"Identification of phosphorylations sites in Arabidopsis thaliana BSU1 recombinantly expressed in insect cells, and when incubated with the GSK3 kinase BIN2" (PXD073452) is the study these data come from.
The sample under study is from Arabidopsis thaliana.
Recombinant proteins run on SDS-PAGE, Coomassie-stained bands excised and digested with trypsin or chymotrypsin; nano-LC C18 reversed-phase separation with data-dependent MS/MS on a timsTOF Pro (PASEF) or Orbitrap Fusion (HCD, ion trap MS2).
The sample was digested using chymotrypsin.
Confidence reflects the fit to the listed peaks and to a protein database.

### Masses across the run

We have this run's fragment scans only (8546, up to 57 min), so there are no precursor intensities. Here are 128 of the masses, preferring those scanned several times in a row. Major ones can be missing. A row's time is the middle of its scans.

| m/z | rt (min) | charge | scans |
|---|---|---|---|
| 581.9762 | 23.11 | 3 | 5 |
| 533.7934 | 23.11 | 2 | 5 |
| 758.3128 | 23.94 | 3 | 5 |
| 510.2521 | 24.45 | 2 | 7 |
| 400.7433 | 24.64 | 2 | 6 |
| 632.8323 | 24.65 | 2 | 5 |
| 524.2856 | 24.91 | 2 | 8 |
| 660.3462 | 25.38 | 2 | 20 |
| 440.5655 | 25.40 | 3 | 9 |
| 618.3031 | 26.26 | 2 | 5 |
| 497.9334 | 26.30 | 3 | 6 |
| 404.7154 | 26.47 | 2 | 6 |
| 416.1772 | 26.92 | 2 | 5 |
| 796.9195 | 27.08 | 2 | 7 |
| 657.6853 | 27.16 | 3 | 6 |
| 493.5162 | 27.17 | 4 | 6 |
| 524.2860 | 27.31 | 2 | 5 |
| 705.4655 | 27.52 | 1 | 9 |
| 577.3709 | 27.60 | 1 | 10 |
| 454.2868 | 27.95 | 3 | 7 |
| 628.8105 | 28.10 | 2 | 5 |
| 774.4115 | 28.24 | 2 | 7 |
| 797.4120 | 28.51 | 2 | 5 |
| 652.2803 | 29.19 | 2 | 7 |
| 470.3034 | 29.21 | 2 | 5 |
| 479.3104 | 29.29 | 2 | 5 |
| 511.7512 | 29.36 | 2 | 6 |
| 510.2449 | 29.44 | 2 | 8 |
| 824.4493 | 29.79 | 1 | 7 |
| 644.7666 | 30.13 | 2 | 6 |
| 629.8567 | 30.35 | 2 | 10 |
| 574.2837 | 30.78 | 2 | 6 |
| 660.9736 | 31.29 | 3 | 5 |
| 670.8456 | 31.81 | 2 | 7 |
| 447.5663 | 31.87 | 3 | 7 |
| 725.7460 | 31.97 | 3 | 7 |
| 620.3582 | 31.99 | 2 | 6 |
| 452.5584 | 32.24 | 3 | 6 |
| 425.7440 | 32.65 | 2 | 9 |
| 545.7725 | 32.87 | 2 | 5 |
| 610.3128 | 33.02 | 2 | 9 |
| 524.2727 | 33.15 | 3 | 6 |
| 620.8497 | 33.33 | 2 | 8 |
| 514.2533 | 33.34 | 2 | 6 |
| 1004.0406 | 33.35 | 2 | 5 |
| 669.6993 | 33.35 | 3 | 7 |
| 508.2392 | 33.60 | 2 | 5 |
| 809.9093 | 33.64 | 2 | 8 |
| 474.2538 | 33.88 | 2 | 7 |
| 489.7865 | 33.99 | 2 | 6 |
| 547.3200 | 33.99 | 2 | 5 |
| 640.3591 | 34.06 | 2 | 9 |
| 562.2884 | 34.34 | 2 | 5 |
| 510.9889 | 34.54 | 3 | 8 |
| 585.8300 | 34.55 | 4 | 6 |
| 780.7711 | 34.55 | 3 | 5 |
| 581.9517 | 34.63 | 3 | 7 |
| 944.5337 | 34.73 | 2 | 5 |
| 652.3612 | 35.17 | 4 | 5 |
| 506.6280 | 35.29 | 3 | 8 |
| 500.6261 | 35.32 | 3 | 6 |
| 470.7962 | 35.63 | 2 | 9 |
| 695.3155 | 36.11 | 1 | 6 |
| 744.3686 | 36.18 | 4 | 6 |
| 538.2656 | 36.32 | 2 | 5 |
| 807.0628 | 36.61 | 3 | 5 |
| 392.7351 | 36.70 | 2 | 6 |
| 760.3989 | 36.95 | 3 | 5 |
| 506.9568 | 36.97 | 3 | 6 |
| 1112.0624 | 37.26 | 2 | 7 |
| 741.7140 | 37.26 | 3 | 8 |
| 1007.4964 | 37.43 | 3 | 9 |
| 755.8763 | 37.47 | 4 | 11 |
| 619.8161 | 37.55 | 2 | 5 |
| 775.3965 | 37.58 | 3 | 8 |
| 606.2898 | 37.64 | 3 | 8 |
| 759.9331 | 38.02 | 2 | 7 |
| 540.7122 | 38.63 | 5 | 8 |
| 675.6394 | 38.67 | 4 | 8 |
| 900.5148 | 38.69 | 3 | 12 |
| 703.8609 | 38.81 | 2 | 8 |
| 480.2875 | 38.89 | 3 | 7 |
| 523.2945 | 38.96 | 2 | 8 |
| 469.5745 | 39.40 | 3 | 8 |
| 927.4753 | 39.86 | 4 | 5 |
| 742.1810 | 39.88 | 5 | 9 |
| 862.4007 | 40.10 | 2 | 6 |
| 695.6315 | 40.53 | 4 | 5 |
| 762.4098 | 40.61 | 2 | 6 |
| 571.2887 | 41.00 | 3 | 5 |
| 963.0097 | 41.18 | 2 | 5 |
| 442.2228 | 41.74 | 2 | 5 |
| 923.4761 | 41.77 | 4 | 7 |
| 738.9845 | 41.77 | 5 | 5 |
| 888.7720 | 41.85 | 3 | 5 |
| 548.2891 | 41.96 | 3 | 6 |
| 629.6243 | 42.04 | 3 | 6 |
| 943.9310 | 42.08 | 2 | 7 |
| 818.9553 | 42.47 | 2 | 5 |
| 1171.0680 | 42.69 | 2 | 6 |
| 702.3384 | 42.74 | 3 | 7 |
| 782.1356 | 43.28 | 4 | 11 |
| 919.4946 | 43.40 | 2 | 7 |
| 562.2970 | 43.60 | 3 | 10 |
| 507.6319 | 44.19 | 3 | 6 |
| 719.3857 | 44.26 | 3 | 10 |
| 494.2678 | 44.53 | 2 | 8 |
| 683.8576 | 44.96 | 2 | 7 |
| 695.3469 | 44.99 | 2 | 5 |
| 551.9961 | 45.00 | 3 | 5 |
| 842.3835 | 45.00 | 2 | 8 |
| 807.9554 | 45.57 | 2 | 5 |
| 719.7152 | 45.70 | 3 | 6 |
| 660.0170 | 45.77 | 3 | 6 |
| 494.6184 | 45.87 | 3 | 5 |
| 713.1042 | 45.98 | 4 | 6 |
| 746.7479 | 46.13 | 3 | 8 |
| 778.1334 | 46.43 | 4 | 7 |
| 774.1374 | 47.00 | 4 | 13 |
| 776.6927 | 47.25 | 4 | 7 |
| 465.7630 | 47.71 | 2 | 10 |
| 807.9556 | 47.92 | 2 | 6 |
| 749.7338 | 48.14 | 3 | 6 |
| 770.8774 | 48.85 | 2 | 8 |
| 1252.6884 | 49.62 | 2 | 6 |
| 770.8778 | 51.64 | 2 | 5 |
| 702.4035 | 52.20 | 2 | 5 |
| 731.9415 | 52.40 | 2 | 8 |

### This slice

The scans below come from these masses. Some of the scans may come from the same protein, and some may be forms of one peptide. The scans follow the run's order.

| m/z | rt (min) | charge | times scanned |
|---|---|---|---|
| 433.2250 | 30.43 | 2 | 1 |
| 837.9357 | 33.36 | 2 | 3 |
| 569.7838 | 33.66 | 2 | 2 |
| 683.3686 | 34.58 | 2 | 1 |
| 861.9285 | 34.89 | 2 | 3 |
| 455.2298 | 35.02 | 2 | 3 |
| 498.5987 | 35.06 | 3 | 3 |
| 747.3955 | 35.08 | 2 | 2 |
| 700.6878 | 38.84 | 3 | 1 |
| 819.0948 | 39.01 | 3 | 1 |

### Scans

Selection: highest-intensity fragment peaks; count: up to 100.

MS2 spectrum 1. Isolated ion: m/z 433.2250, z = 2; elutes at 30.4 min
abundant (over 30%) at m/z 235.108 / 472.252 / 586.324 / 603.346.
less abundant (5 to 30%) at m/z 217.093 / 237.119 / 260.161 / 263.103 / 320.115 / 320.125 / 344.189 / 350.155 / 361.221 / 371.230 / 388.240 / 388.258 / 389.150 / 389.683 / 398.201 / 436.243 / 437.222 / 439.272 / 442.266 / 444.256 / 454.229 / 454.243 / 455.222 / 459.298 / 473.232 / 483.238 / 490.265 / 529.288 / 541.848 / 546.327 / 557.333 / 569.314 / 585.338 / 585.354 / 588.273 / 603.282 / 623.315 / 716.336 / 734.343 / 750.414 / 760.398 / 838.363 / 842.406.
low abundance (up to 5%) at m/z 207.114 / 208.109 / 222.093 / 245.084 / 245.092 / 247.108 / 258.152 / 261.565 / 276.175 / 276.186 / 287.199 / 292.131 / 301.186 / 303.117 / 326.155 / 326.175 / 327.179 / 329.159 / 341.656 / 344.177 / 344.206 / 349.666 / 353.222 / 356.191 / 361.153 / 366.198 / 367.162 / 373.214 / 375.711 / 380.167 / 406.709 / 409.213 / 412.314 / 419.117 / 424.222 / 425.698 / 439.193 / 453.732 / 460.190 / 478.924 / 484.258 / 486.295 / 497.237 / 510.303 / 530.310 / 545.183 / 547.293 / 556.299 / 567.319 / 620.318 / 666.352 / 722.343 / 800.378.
Sequence: DFGSAKQL
Assignment confidence: confident, 99%
Lower-ranked matches: none
From: Shaggy-related protein kinase eta (ASK7, Q39011)
Matched peaks: 603.346 -> y(6), 235.108 -> a(2), 586.324 -> y(6)-NH3, 546.327 -> y(5), 371.230 -> y(3)-NH3, 734.343 -> b(7), 388.258 -> y(3), 263.103 -> b(2), 750.414 -> y(7), 459.298 -> y(4), 442.266 -> y(4)-NH3, 585.338 -> y(6)-H2O, 389.150 -> b(4)-H2O, 716.336 -> b(7)-H2O, 320.125 -> b(3), 588.273 -> b(6)-H2O, 260.161 -> y(2), 460.190 -> b(5)-H2O, 245.092 -> b(2)-H2O, 292.131 -> a(3), 375.711 -> y(7)²⁺, 424.222 -> prec-H2O²⁺

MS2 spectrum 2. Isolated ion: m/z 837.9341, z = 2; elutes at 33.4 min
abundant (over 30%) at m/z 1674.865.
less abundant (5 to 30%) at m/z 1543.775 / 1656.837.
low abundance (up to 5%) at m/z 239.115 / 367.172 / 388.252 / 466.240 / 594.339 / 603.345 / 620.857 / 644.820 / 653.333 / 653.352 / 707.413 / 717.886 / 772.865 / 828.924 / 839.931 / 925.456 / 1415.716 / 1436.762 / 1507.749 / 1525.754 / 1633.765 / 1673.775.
Compared with scan 1, the neutral mass is about 809.42 Da heavier. Shared peaks include that scan's y(3) and y(6). Shifted by that mass: scan 1's b(7) to 1543.775 (b(14) here).
Sequence: THQVKICDFGSAKQL
Assignment confidence: confident, 99%
Lower-ranked matches: none
From: Shaggy-related protein kinase eta (ASK7, Q39011)
Matched peaks: 1674.865 -> prec, 1543.775 -> b(14), 1415.716 -> b(13), 828.924 -> prec-H2O²⁺, 925.456 -> b(8), 367.172 -> b(3), 707.413 -> b(6), 1436.762 -> y(13), 594.339 -> b(5), 466.240 -> b(4), 1525.754 -> b(14)-H2O, 603.345 -> y(6), 239.115 -> b(2), 388.252 -> y(3)

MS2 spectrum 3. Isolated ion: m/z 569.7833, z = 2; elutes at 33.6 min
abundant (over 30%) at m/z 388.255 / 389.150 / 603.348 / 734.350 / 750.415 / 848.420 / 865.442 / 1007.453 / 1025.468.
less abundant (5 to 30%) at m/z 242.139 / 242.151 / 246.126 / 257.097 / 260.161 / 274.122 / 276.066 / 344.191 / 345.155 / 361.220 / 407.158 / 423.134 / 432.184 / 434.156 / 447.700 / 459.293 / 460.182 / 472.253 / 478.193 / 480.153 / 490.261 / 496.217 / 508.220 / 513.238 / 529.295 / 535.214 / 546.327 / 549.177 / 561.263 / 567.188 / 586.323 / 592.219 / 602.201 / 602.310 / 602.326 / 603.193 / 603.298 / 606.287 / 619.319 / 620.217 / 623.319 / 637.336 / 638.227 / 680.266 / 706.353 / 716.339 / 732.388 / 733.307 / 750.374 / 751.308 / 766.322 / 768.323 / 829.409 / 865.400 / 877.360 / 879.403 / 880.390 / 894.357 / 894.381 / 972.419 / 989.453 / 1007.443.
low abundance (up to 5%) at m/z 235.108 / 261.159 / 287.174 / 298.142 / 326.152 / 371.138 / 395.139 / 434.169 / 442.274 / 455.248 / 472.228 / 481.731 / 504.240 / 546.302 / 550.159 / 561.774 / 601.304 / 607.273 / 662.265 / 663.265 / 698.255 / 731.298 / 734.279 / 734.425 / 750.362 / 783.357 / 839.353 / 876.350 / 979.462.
Relative to scan 1, the neutral mass is about 273.12 Da heavier. Recurring here: that scan's y(2), y(3), y(4), y(5), y(6) and y(7). Moved by the same mass: scan 1's b(7) to 1007.453 (b(9) here).
Sequence: IC[+57.0215]DFGSAKQL
Assignment confidence: confident, 99%
Lower-ranked matches: none
From: Shaggy-related protein kinase eta (ASK7, Q39011)
Matched peaks: 865.442 -> y(8), 1025.468 -> y(9), 603.348 -> y(6), 750.415 -> y(7), 389.150 -> b(3), 1007.453 -> b(9), 848.420 -> y(8)-NH3, 388.255 -> y(3), 459.293 -> y(4), 276.066 -> int C[+57.0215]D, 274.122 -> b(2), 586.323 -> y(6)-NH3, 546.327 -> y(5), 513.238 -> y(9)²⁺, 242.151 -> y(2)-H2O, 480.153 -> int C[+57.0215]DFG, 561.263 -> prec-NH3²⁺, 989.453 -> b(9)-H2O, 879.403 -> b(8), 751.308 -> b(7), 407.158 -> int DFGS, 529.295 -> y(5)-NH3, 423.134 -> int C[+57.0215]DF, 344.191 -> int GSAK, 246.126 -> a(2), 680.266 -> b(6), 260.161 -> y(2), 504.240 -> b(9)²⁺, 979.462 -> a(9), 662.265 -> b(6)-H2O, 287.174 -> int SAK, 371.138 -> b(3)-H2O

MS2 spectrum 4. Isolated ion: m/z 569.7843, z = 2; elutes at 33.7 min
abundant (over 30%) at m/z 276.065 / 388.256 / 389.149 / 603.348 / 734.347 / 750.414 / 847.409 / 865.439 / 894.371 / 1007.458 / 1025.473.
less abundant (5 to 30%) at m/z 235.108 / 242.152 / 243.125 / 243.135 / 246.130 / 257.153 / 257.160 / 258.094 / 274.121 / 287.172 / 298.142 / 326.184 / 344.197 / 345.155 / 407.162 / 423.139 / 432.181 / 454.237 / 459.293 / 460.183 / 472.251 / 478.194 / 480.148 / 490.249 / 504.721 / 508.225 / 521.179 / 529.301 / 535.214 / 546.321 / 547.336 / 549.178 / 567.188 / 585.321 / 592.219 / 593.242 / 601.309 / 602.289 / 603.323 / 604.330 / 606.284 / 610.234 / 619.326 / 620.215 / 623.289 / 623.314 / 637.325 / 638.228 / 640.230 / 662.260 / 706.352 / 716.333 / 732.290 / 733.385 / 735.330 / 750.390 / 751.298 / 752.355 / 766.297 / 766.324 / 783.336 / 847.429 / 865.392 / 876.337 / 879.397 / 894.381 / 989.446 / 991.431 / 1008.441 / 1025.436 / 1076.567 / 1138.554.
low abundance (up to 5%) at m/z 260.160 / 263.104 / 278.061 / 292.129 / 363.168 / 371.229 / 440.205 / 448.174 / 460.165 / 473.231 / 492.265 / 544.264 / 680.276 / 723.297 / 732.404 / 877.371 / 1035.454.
The same precursor as scan 3 and at about the same time. The peaks in common include that scan's y(2), y(3), y(4), y(5), y(6), y(7), y(8) and y(9).
Sequence: IC[+57.0215]DFGSAKQL
Assignment confidence: confident, 99%
Lower-ranked matches: none
From: Shaggy-related protein kinase eta (ASK7, Q39011)
Matched peaks: 1025.473 -> y(9), 865.439 -> y(8), 750.414 -> y(7), 1007.458 -> b(9), 389.149 -> b(3), 603.348 -> y(6), 276.065 -> int C[+57.0215]D, 388.256 -> y(3), 274.121 -> b(2), 1138.554 -> prec, 546.321 -> y(5), 733.385 -> y(7)-NH3, 459.293 -> y(4), 1008.441 -> y(9)-NH3, 989.446 -> b(9)-H2O, 246.130 -> a(2), 751.298 -> b(7), 504.721 -> y(9)-NH3²⁺, 243.135 -> y(2)-NH3, 235.108 -> int DF-CO, 242.152 -> y(2)-H2O, 879.397 -> b(8), 662.260 -> b(6)-H2O, 287.172 -> int SAK, 593.242 -> b(5), 847.429 -> y(8)-H2O, 257.160 -> int KQ, 529.301 -> y(5)-NH3, 260.160 -> y(2), 292.129 -> int FGS, 371.229 -> y(3)-NH3, 263.104 -> int DF, 363.168 -> int FGSA, 732.404 -> y(7)-H2O, 680.276 -> b(6), 440.205 -> b(8)²⁺

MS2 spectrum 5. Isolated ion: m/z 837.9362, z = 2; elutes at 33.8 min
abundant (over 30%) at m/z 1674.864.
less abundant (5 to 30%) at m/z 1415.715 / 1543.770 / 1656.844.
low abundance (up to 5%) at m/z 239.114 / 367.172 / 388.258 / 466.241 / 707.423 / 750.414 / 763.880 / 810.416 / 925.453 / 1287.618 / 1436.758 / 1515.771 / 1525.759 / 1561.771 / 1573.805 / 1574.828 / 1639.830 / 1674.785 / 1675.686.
The same precursor as scan 2 and at about the same time. Recurring here: scan 2's b(3), b(4), b(6), b(8), b(13), b(14), y(3) and y(13).
Sequence: THQVKICDFGSAKQL
Assignment confidence: confident, 99%
Lower-ranked matches: none
From: Shaggy-related protein kinase eta (ASK7, Q39011)
Matched peaks: 1674.864 -> prec, 1415.715 -> b(13), 1543.770 -> b(14), 367.172 -> b(3), 466.241 -> b(4), 1573.805 -> y(14), 750.414 -> y(7), 925.453 -> b(8), 1525.759 -> b(14)-H2O, 1287.618 -> b(12), 763.880 -> b(14)-NH3²⁺, 707.423 -> b(6), 1436.758 -> y(13), 239.114 -> b(2), 810.416 -> b(7), 1515.771 -> a(14), 388.258 -> y(3)

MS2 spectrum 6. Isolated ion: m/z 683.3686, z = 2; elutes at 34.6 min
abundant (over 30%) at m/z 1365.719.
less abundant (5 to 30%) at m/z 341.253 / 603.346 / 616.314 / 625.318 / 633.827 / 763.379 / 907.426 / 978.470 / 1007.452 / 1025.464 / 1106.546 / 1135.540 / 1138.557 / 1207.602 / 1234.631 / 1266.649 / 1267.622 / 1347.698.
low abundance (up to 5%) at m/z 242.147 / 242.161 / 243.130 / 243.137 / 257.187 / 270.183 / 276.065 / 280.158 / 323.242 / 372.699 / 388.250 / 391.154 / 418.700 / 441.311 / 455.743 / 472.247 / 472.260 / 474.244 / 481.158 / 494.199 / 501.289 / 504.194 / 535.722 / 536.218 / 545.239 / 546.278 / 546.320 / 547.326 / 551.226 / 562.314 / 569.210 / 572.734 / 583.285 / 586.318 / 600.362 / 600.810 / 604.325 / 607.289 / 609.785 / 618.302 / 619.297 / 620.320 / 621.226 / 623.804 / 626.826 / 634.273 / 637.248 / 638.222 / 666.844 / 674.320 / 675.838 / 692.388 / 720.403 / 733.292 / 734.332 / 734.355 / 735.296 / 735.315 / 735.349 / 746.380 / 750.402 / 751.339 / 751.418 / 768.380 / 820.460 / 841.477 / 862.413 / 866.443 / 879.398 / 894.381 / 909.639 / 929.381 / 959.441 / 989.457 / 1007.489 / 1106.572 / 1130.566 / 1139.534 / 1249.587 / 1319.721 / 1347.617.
Against scan 4, the neutral mass is about 227.17 Da heavier. Shared peaks include that scan's y(3), y(5), y(6), y(7) and y(9). Shifted by that mass: that scan's b(2) to 501.289 (b(4) here), b(3) to 616.314 (b(5) here), b(6) to 907.426 (b(8) here), b(7) to 978.470 (b(9) here), b(8) to 1106.572 (b(10) here).
Sequence: VKIC[+57.0215]DFGSAKQL
Assignment confidence: confident, 99%
Lower-ranked matches: none
From: Shaggy-related protein kinase eta (ASK7, Q39011)
Matched peaks: 1365.719 -> prec, 1234.631 -> b(11), 1266.649 -> y(11), 1007.452 -> y(9)-H2O, 616.314 -> b(5), 633.827 -> y(11)²⁺, 978.470 -> b(9), 1138.557 -> y(10), 1025.464 -> y(9), 625.318 -> y(11)-NH3²⁺, 603.346 -> y(6), 341.253 -> b(3), 763.379 -> b(6), 907.426 -> b(8), 388.250 -> y(3), 501.289 -> b(4), 1106.572 -> b(10), 750.402 -> y(7), 546.320 -> y(5), 536.218 -> int IC[+57.0215]DF, 323.242 -> b(3)-H2O, 243.137 -> y(2)-NH3, 586.318 -> y(6)-NH3

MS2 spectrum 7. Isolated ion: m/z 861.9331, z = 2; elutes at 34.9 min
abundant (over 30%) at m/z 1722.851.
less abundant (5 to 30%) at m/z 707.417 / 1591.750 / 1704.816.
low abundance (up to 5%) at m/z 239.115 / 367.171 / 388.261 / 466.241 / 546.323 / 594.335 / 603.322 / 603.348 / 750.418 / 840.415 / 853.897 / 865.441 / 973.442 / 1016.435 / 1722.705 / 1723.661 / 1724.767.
Against scan 5, the neutral mass is about 47.99 Da heavier. Shared peaks include that scan's b(2), b(3), b(4), b(6), y(3) and y(7). Moved by the same mass: that scan's b(8) to 973.442, b(14) to 1591.750.
Sequence: THQVKIC[+47.9847]DFGSAKQL
Assignment confidence: fairly confident, 90%
Lower-ranked matches: none
From: Shaggy-related protein kinase eta (ASK7, Q39011)
Matched peaks: 1722.851 -> prec, 707.417 -> b(6), 1591.750 -> b(14), 466.241 -> b(4), 594.335 -> b(5), 973.442 -> b(8), 1016.435 -> y(9), 239.115 -> b(2), 367.171 -> b(3), 603.348 -> y(6), 865.441 -> y(8), 388.261 -> y(3), 750.418 -> y(7), 546.323 -> y(5), 840.415 -> b(7)-H2O

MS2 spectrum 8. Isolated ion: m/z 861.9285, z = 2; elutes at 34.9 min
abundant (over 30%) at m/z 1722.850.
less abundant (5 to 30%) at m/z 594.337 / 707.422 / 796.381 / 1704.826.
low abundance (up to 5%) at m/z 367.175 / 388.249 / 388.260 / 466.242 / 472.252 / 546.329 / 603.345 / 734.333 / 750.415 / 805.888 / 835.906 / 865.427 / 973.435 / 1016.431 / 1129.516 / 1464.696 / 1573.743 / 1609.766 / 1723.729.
The same precursor as scan 7 and at about the same time. The peaks in common include scan 7's b(6), b(8), y(3), y(5), y(6), y(7), y(8) and y(9).
Sequence: THQVKIC[+47.9847]DFGSAKQL
Assignment confidence: fairly confident, 90%
Lower-ranked matches: none
From: Shaggy-related protein kinase eta (ASK7, Q39011)
Matched peaks: 1722.850 -> prec, 707.422 -> b(6), 796.381 -> b(14)²⁺, 594.337 -> b(5), 603.345 -> y(6), 750.415 -> y(7), 1016.431 -> y(9), 466.242 -> b(4), 367.175 -> b(3), 865.427 -> y(8), 1573.743 -> b(14)-H2O, 973.435 -> b(8), 1129.516 -> y(10), 546.329 -> y(5), 388.260 -> y(3)

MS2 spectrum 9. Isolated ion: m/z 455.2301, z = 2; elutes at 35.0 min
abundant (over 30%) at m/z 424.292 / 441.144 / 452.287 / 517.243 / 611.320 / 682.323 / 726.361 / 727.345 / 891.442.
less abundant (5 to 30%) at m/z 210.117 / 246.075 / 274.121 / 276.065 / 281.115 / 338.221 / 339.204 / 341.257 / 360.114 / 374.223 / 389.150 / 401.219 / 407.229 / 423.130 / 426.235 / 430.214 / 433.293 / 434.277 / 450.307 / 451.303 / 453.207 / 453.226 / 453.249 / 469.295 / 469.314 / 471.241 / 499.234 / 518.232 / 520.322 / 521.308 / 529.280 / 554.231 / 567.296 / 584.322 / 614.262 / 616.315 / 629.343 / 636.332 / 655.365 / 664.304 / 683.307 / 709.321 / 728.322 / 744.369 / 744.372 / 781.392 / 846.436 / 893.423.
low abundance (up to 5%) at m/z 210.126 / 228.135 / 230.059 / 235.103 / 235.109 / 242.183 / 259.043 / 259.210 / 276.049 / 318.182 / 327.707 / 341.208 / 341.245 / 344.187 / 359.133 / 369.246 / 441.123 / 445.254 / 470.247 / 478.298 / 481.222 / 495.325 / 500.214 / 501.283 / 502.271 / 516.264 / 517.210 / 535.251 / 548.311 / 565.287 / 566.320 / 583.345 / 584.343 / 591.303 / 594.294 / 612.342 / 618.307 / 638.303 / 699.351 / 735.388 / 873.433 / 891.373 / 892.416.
Sequence: QVKIC[+57.0215]DF
Assignment confidence: tentative, 50%
Lower-ranked matches: QVKLC[+57.0215]DF [tentative, 50%]
From: Shaggy-related protein kinase eta (ASK7, Q39011) (or a close relative)
Matched peaks for the first candidate: 452.287 -> b(4)-NH3, 727.345 -> b(6)-NH3, 682.323 -> y(5), 726.361 -> b(6)-H2O, 441.144 -> y(3), 517.243 -> int KIC[+57.0215]D, 469.314 -> b(4), 781.392 -> y(6), 339.204 -> b(3)-NH3, 276.065 -> int C[+57.0215]D, 281.115 -> y(2), 451.303 -> b(4)-H2O, 744.372 -> b(6), 423.130 -> y(3)-H2O, 338.221 -> b(3)-H2O, 389.150 -> int IC[+57.0215]D, 629.343 -> b(5), 554.231 -> y(4), 664.304 -> y(5)-H2O, 274.121 -> int IC[+57.0215], 341.257 -> int VKI, 501.283 -> int VKIC[+57.0215], 228.135 -> b(2), 210.126 -> b(2)-H2O

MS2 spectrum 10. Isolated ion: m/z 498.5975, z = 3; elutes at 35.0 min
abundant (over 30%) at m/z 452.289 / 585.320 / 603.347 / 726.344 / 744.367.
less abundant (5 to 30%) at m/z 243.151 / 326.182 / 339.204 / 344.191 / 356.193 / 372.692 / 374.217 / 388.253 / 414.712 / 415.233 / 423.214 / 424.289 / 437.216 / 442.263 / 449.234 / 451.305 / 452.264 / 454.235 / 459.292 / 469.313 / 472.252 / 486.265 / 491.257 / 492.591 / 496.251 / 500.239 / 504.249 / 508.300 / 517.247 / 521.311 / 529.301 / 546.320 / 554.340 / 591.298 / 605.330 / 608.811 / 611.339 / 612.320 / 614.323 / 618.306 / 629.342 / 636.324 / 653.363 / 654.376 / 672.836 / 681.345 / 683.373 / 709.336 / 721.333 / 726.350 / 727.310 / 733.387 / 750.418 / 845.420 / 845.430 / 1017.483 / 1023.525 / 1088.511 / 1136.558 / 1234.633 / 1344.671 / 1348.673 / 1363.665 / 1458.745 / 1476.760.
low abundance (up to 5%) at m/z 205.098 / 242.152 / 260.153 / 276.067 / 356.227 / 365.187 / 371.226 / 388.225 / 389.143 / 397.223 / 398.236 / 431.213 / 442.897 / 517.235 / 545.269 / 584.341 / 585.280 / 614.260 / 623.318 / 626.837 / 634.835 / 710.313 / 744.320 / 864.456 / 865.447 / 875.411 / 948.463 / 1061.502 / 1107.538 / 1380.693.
Compared with scan 6, the neutral mass is about 128.05 Da heavier. Recurring here: that scan's y(3), y(5), y(6) and y(7). Shifted by that mass: that scan's b(3) to 469.313 (b(4) here), b(4) to 629.342 (b(5) here), b(5) to 744.367 (b(6) here), b(10) to 1234.633 (b(11) here).
Sequence: QVKIC[+57.0215]DFGSAKQL
Assignment confidence: confident, 99%
Lower-ranked matches: none
From: Shaggy-related protein kinase eta (ASK7, Q39011)
Matched peaks: 603.347 -> y(6), 452.289 -> b(4)-NH3, 744.367 -> b(6), 750.418 -> y(7), 1344.671 -> b(12)-H2O, 612.320 -> b(5)-NH3, 726.350 -> b(6)-H2O, 672.836 -> b(12)-H2O²⁺, 546.320 -> y(5), 1088.511 -> b(10)-H2O, 442.263 -> y(4)-NH3, 344.191 -> int GSAK, 1234.633 -> b(11), 388.253 -> y(3), 469.313 -> b(4), 451.305 -> b(4)-H2O, 608.811 -> b(11)-H2O²⁺, 415.233 -> int SAKQ, 372.692 -> b(6)²⁺, 459.292 -> y(4), 1348.673 -> y(12)-NH3, 339.204 -> b(3)-NH3, 517.247 -> int KIC[+57.0215]D, 1017.483 -> b(9)-H2O, 733.387 -> y(7)-NH3, 683.373 -> y(12)²⁺, 437.216 -> b(7)-H2O²⁺, 611.339 -> b(5)-H2O, 529.301 -> y(5)-NH3, 492.591 -> prec-H2O³⁺, 629.342 -> b(5), 356.227 -> b(3), 276.067 -> int C[+57.0215]D, 205.098 -> int FG, 948.463 -> b(8), 371.226 -> y(3)-NH3, 865.447 -> y(8)

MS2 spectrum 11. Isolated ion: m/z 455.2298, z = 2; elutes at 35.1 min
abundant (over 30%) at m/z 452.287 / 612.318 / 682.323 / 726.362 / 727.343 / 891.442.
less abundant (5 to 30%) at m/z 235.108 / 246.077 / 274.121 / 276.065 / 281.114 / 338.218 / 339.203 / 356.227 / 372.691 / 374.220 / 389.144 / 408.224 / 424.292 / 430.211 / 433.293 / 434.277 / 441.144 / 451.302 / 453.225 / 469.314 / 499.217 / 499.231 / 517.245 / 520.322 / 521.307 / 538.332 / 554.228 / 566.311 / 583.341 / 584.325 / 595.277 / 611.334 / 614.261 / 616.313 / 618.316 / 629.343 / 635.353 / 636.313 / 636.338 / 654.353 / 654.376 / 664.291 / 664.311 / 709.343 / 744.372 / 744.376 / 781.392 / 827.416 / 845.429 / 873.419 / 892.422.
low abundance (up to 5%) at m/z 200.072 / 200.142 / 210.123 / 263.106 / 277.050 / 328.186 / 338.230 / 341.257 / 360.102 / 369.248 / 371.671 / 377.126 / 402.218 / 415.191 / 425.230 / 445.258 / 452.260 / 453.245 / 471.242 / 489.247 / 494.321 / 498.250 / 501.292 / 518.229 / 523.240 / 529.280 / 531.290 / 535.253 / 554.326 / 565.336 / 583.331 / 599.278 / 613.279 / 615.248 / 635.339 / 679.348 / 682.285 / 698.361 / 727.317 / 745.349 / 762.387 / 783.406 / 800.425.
Sequence: QVKIC[+57.0215]DF
Assignment confidence: tentative, 50%
Lower-ranked matches: QVKLC[+57.0215]DF [tentative, 50%]
From: Shaggy-related protein kinase eta (ASK7, Q39011) (or a close relative)
Matched peaks for the first candidate: 452.287 -> b(4)-NH3, 727.343 -> b(6)-NH3, 682.323 -> y(5), 612.318 -> b(5)-NH3, 726.362 -> b(6)-H2O, 441.144 -> y(3), 339.203 -> b(3)-NH3, 517.245 -> int KIC[+57.0215]D, 281.114 -> y(2), 469.314 -> b(4), 781.392 -> y(6), 744.372 -> b(6), 338.218 -> b(3)-H2O, 276.065 -> int C[+57.0215]D, 451.302 -> b(4)-H2O, 356.227 -> b(3), 629.343 -> b(5), 611.334 -> b(5)-H2O, 372.691 -> b(6)²⁺, 554.228 -> y(4), 274.121 -> int IC[+57.0215], 664.311 -> y(5)-H2O, 263.106 -> y(2)-H2O, 402.218 -> int KIC[+57.0215], 200.142 -> a(2), 210.123 -> b(2)-H2O, 341.257 -> int VKI

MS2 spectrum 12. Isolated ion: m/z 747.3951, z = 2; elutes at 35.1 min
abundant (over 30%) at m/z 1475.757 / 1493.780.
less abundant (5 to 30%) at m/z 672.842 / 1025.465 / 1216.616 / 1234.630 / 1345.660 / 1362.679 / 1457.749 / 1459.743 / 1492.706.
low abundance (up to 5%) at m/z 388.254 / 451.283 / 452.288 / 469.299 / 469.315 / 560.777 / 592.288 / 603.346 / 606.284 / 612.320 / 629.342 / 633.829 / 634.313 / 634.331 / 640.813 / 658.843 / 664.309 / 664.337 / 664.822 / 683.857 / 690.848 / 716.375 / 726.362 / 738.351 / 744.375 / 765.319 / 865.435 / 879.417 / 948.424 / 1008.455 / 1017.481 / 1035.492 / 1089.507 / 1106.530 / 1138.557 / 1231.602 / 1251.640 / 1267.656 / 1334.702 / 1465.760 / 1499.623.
The same neutral mass as scan 10, at another charge and at about the same time. Recurring here: that scan's b(4), b(5), b(6), b(11), y(3), y(6) and y(8).
Sequence: QVKIC[+57.0215]DFGSAKQL
Assignment confidence: confident, 99%
Lower-ranked matches: none
From: Shaggy-related protein kinase eta (ASK7, Q39011)
Matched peaks: 1493.780 -> prec, 1345.660 -> b(12)-NH3, 1362.679 -> b(12), 1234.630 -> b(11), 1025.465 -> y(9), 672.842 -> b(12)-H2O²⁺, 1216.616 -> b(11)-H2O, 634.331 -> y(11)²⁺ M+1, 452.288 -> b(4)-NH3, 1008.455 -> y(9)-NH3, 744.375 -> b(6), 633.829 -> y(11)²⁺, 1106.530 -> b(10), 388.254 -> y(3), 726.362 -> b(6)-H2O, 469.315 -> b(4), 1035.492 -> b(9), 612.320 -> b(5)-NH3, 1017.481 -> b(9)-H2O, 629.342 -> b(5), 865.435 -> y(8), 560.777 -> y(10)-H2O²⁺, 603.346 -> y(6), 716.375 -> a(6), 1089.507 -> b(10)-NH3, 1138.557 -> y(10)

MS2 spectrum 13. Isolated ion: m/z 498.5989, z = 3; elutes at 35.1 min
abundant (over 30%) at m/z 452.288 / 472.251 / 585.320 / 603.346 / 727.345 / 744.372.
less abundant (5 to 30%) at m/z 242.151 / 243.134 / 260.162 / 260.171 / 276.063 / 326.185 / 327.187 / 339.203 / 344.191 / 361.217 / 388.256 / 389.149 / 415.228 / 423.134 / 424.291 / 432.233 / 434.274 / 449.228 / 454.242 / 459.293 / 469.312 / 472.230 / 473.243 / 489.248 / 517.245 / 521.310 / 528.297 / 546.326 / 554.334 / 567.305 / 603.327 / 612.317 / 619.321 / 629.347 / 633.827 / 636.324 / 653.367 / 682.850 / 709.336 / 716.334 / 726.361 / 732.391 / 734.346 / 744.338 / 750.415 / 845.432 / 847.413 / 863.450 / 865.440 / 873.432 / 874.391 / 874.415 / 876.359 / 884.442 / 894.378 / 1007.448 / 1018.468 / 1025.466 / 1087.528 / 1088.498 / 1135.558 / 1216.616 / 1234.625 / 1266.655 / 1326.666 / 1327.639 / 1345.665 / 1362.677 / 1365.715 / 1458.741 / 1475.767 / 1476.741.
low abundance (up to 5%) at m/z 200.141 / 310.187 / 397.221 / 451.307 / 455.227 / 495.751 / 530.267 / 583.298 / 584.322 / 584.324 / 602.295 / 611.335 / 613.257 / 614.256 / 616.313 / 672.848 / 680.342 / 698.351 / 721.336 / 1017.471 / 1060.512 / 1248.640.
The same neutral mass as scan 12, in a different charge state and at about the same time. The peaks in common include scan 12's b(6), b(11), b(12), y(3), y(6), y(8), y(9) and y(11)²⁺.
Sequence: QVKIC[+57.0215]DFGSAKQL
Assignment confidence: confident, 99%
Lower-ranked matches: none
From: Shaggy-related protein kinase eta (ASK7, Q39011)
Matched peaks: 727.345 -> b(6)-NH3, 603.346 -> y(6), 452.288 -> b(4)-NH3, 744.372 -> b(6), 726.361 -> b(6)-H2O, 612.317 -> b(5)-NH3, 750.415 -> y(7), 546.326 -> y(5), 388.256 -> y(3), 469.312 -> b(4), 1345.665 -> b(12)-NH3, 459.293 -> y(4), 1266.655 -> y(11), 1234.625 -> b(11), 1362.677 -> b(12), 242.151 -> y(2)-H2O, 1216.616 -> b(11)-H2O, 517.245 -> int KIC[+57.0215]D, 260.162 -> y(2), 865.440 -> y(8), 389.149 -> int IC[+57.0215]D, 344.191 -> int GSAK, 276.063 -> int C[+57.0215]D, 415.228 -> int SAKQ, 339.203 -> b(3)-NH3, 873.432 -> b(7)-H2O, 1018.468 -> b(9)-NH3, 633.827 -> y(11)²⁺, 874.415 -> b(7)-NH3, 1365.715 -> y(12), 1007.448 -> y(9)-H2O, 1025.466 -> y(9), 243.134 -> y(2)-NH3, 629.347 -> b(5), 423.134 -> int C[+57.0215]DF, 1017.471 -> b(9)-H2O, 451.307 -> b(4)-H2O, 672.848 -> b(12)-H2O²⁺, 200.141 -> a(2), 611.335 -> b(5)-H2O, 1248.640 -> y(11)-H2O

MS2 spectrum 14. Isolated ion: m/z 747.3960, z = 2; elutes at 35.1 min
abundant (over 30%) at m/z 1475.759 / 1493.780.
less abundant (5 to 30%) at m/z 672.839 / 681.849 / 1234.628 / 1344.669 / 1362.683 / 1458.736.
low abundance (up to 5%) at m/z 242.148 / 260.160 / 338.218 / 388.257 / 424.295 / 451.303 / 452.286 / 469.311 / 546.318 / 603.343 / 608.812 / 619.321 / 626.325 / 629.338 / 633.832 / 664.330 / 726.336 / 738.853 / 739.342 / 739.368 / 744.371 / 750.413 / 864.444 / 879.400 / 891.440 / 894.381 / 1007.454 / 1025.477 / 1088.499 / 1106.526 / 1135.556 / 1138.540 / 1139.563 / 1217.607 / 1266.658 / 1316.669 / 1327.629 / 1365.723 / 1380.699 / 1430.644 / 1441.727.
The same precursor as scan 12 and at about the same time. The peaks in common include scan 12's b(10), b(11), b(12), y(3), y(6), y(9), y(10) and y(11)²⁺.
Sequence: QVKIC[+57.0215]DFGSAKQL
Assignment confidence: confident, 99%
Lower-ranked matches: none
From: Shaggy-related protein kinase eta (ASK7, Q39011)
Matched peaks: 1493.780 -> prec, 1344.669 -> b(12)-H2O, 1362.683 -> b(12), 672.839 -> b(12)-H2O²⁺, 1234.628 -> b(11), 681.849 -> b(12)²⁺, 633.832 -> y(11)²⁺, 1025.477 -> y(9), 750.413 -> y(7), 1106.526 -> b(10), 744.371 -> b(6), 388.257 -> y(3), 608.812 -> b(11)-H2O²⁺, 260.160 -> y(2), 469.311 -> b(4), 452.286 -> b(4)-NH3, 1088.499 -> b(10)-H2O, 242.148 -> y(2)-H2O, 603.343 -> y(6), 1365.723 -> y(12), 629.338 -> b(5), 1266.658 -> y(11), 338.218 -> b(3)-H2O, 891.440 -> b(7), 546.318 -> y(5), 1217.607 -> b(11)-NH3, 1138.540 -> y(10), 1007.454 -> y(9)-H2O, 451.303 -> b(4)-H2O

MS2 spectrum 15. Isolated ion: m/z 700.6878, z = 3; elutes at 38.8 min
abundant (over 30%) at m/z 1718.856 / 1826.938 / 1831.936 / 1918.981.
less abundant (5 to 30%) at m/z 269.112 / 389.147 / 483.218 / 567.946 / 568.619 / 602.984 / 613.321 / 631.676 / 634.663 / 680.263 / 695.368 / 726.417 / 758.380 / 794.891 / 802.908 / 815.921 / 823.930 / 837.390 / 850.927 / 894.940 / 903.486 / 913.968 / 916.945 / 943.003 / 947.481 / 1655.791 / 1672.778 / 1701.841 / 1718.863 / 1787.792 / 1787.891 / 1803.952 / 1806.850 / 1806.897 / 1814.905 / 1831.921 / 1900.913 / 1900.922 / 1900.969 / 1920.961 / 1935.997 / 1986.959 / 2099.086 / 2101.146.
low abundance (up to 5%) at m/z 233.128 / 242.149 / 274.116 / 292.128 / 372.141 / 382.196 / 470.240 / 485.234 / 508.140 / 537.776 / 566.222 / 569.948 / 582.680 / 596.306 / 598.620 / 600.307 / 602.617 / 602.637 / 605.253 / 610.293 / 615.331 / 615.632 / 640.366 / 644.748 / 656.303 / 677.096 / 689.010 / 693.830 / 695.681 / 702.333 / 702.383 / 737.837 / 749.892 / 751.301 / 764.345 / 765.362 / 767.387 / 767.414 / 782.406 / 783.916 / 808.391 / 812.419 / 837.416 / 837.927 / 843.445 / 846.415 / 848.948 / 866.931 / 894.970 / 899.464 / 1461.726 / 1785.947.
Against scan 4, this peptide measures about 961.49 Da heavier. The peaks in common include scan 4's b(3), b(6) and b(7). Moved by the same mass: scan 4's y(8) to 1826.938 (y(17) here), y(9) to 1986.959 (y(18) here).
Sequence: IC[+57.0215]DFGSAKQLVKGEANISY
Assignment confidence: confident, 99%
Lower-ranked matches: none
From: Shaggy-related protein kinase eta (ASK7, Q39011)
Matched peaks: 1718.856 -> b(16), 1831.936 -> b(17), 1918.981 -> b(18), 1826.938 -> y(17), 1814.905 -> b(17)-NH3, 269.112 -> y(2), 1900.969 -> b(18)-H2O, 1803.952 -> a(17), 1986.959 -> y(18), 1701.841 -> b(16)-NH3, 913.968 -> y(17)²⁺, 802.908 -> b(15)²⁺, 389.147 -> b(3), 850.927 -> b(16)-H2O²⁺, 680.263 -> b(6), 758.380 -> b(14)-H2O²⁺, 751.301 -> b(7), 382.196 -> y(3), 242.149 -> int QL, 767.387 -> b(14)²⁺, 292.128 -> int FGS, 274.116 -> int FGS-H2O, 702.383 -> y(13)-NH3²⁺

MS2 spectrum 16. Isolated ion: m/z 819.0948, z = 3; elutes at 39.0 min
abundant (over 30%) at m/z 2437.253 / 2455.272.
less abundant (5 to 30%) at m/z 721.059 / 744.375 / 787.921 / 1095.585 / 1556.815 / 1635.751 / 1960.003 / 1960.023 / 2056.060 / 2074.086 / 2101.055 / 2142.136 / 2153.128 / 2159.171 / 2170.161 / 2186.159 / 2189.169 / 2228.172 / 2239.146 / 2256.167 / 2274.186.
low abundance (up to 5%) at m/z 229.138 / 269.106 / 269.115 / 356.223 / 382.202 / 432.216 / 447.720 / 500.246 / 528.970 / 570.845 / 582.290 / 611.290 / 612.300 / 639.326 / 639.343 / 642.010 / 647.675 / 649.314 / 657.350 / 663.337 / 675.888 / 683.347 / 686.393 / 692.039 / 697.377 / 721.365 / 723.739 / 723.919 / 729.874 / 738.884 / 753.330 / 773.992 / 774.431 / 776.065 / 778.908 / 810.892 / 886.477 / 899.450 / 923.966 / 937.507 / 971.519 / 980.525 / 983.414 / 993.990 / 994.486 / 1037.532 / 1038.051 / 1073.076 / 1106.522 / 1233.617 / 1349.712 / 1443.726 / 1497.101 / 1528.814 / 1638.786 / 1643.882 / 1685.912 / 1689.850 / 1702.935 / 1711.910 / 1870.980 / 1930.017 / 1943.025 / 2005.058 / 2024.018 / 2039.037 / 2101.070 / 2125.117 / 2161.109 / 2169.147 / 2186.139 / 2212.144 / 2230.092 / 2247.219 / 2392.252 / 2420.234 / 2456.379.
Relative to scan 15, this peptide measures about 355.22 Da heavier. Recurring here: scan 15's y(2) and y(3). Shifted by that mass, divided by the ion's charge: that scan's b(3) to 744.375 (b(6) here), b(7) to 1106.522 (b(10) here), b(15)²⁺ to 980.525 (b(18)²⁺ here), b(16) to 2074.086 (b(19) here), b(18) to 2274.186 (b(21) here).
Sequence: QVKIC[+57.0215]DFGSAKQLVKGEANISY
Assignment confidence: confident, 99%
Lower-ranked matches: none
From: Shaggy-related protein kinase eta (ASK7, Q39011)
Matched peaks: 2455.272 -> prec, 2256.167 -> b(21)-H2O, 2274.186 -> b(21), 2228.172 -> y(20), 2170.161 -> b(20)-NH3, 2056.060 -> b(19)-H2O, 2074.086 -> b(19), 787.921 -> b(14)²⁺, 1960.023 -> b(18), 744.375 -> b(6), 1556.815 -> b(14)-H2O, 2169.147 -> b(20)-H2O, 1711.910 -> y(16), 778.908 -> b(14)-H2O²⁺, 1685.912 -> b(15)-NH3, 1702.935 -> b(15), 753.330 -> y(7), 269.115 -> y(2), 1943.025 -> b(18)-NH3, 1870.980 -> b(17)-H2O, 729.874 -> b(13)-NH3²⁺, 980.525 -> b(18)²⁺, 356.223 -> b(3), 382.202 -> y(3), 1106.522 -> b(10), 971.519 -> b(18)-H2O²⁺, 993.990 -> y(18)²⁺, 1037.532 -> b(19)²⁺, 432.216 -> y(8)-H2O²⁺

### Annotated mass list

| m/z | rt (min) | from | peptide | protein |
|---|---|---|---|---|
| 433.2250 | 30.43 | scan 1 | DFGSAKQL | ASK7 |
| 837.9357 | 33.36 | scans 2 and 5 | THQVKICDFGSAKQL | ASK7 |
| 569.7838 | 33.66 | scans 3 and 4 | IC[+57.0215]DFGSAKQL | ASK7 |
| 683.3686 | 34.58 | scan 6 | VKIC[+57.0215]DFGSAKQL | ASK7 |
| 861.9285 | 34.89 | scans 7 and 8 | THQVKIC[+47.9847]DFGSAKQL | ASK7 |
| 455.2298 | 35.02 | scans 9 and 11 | QVKIC[+57.0215]DF (I or L uncertain) | ASK7 (or a close relative) |
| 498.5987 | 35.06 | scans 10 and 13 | QVKIC[+57.0215]DFGSAKQL | ASK7 |
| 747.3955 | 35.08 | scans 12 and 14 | QVKIC[+57.0215]DFGSAKQL | ASK7 |
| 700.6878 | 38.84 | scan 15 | IC[+57.0215]DFGSAKQLVKGEANISY | ASK7 |
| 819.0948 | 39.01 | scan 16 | QVKIC[+57.0215]DFGSAKQLVKGEANISY | ASK7 |

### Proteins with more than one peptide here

- Scans 1, 2, 3, 4, 5, 6, 7, 8, 9, 10, 11, 12, 13, 14, 15 and 16: 8 peptides of Shaggy-related protein kinase eta (ASK7, Q39011). These scans cover residues 177-200 of its 380 residues. 1 of the peptides could also come from a close relative.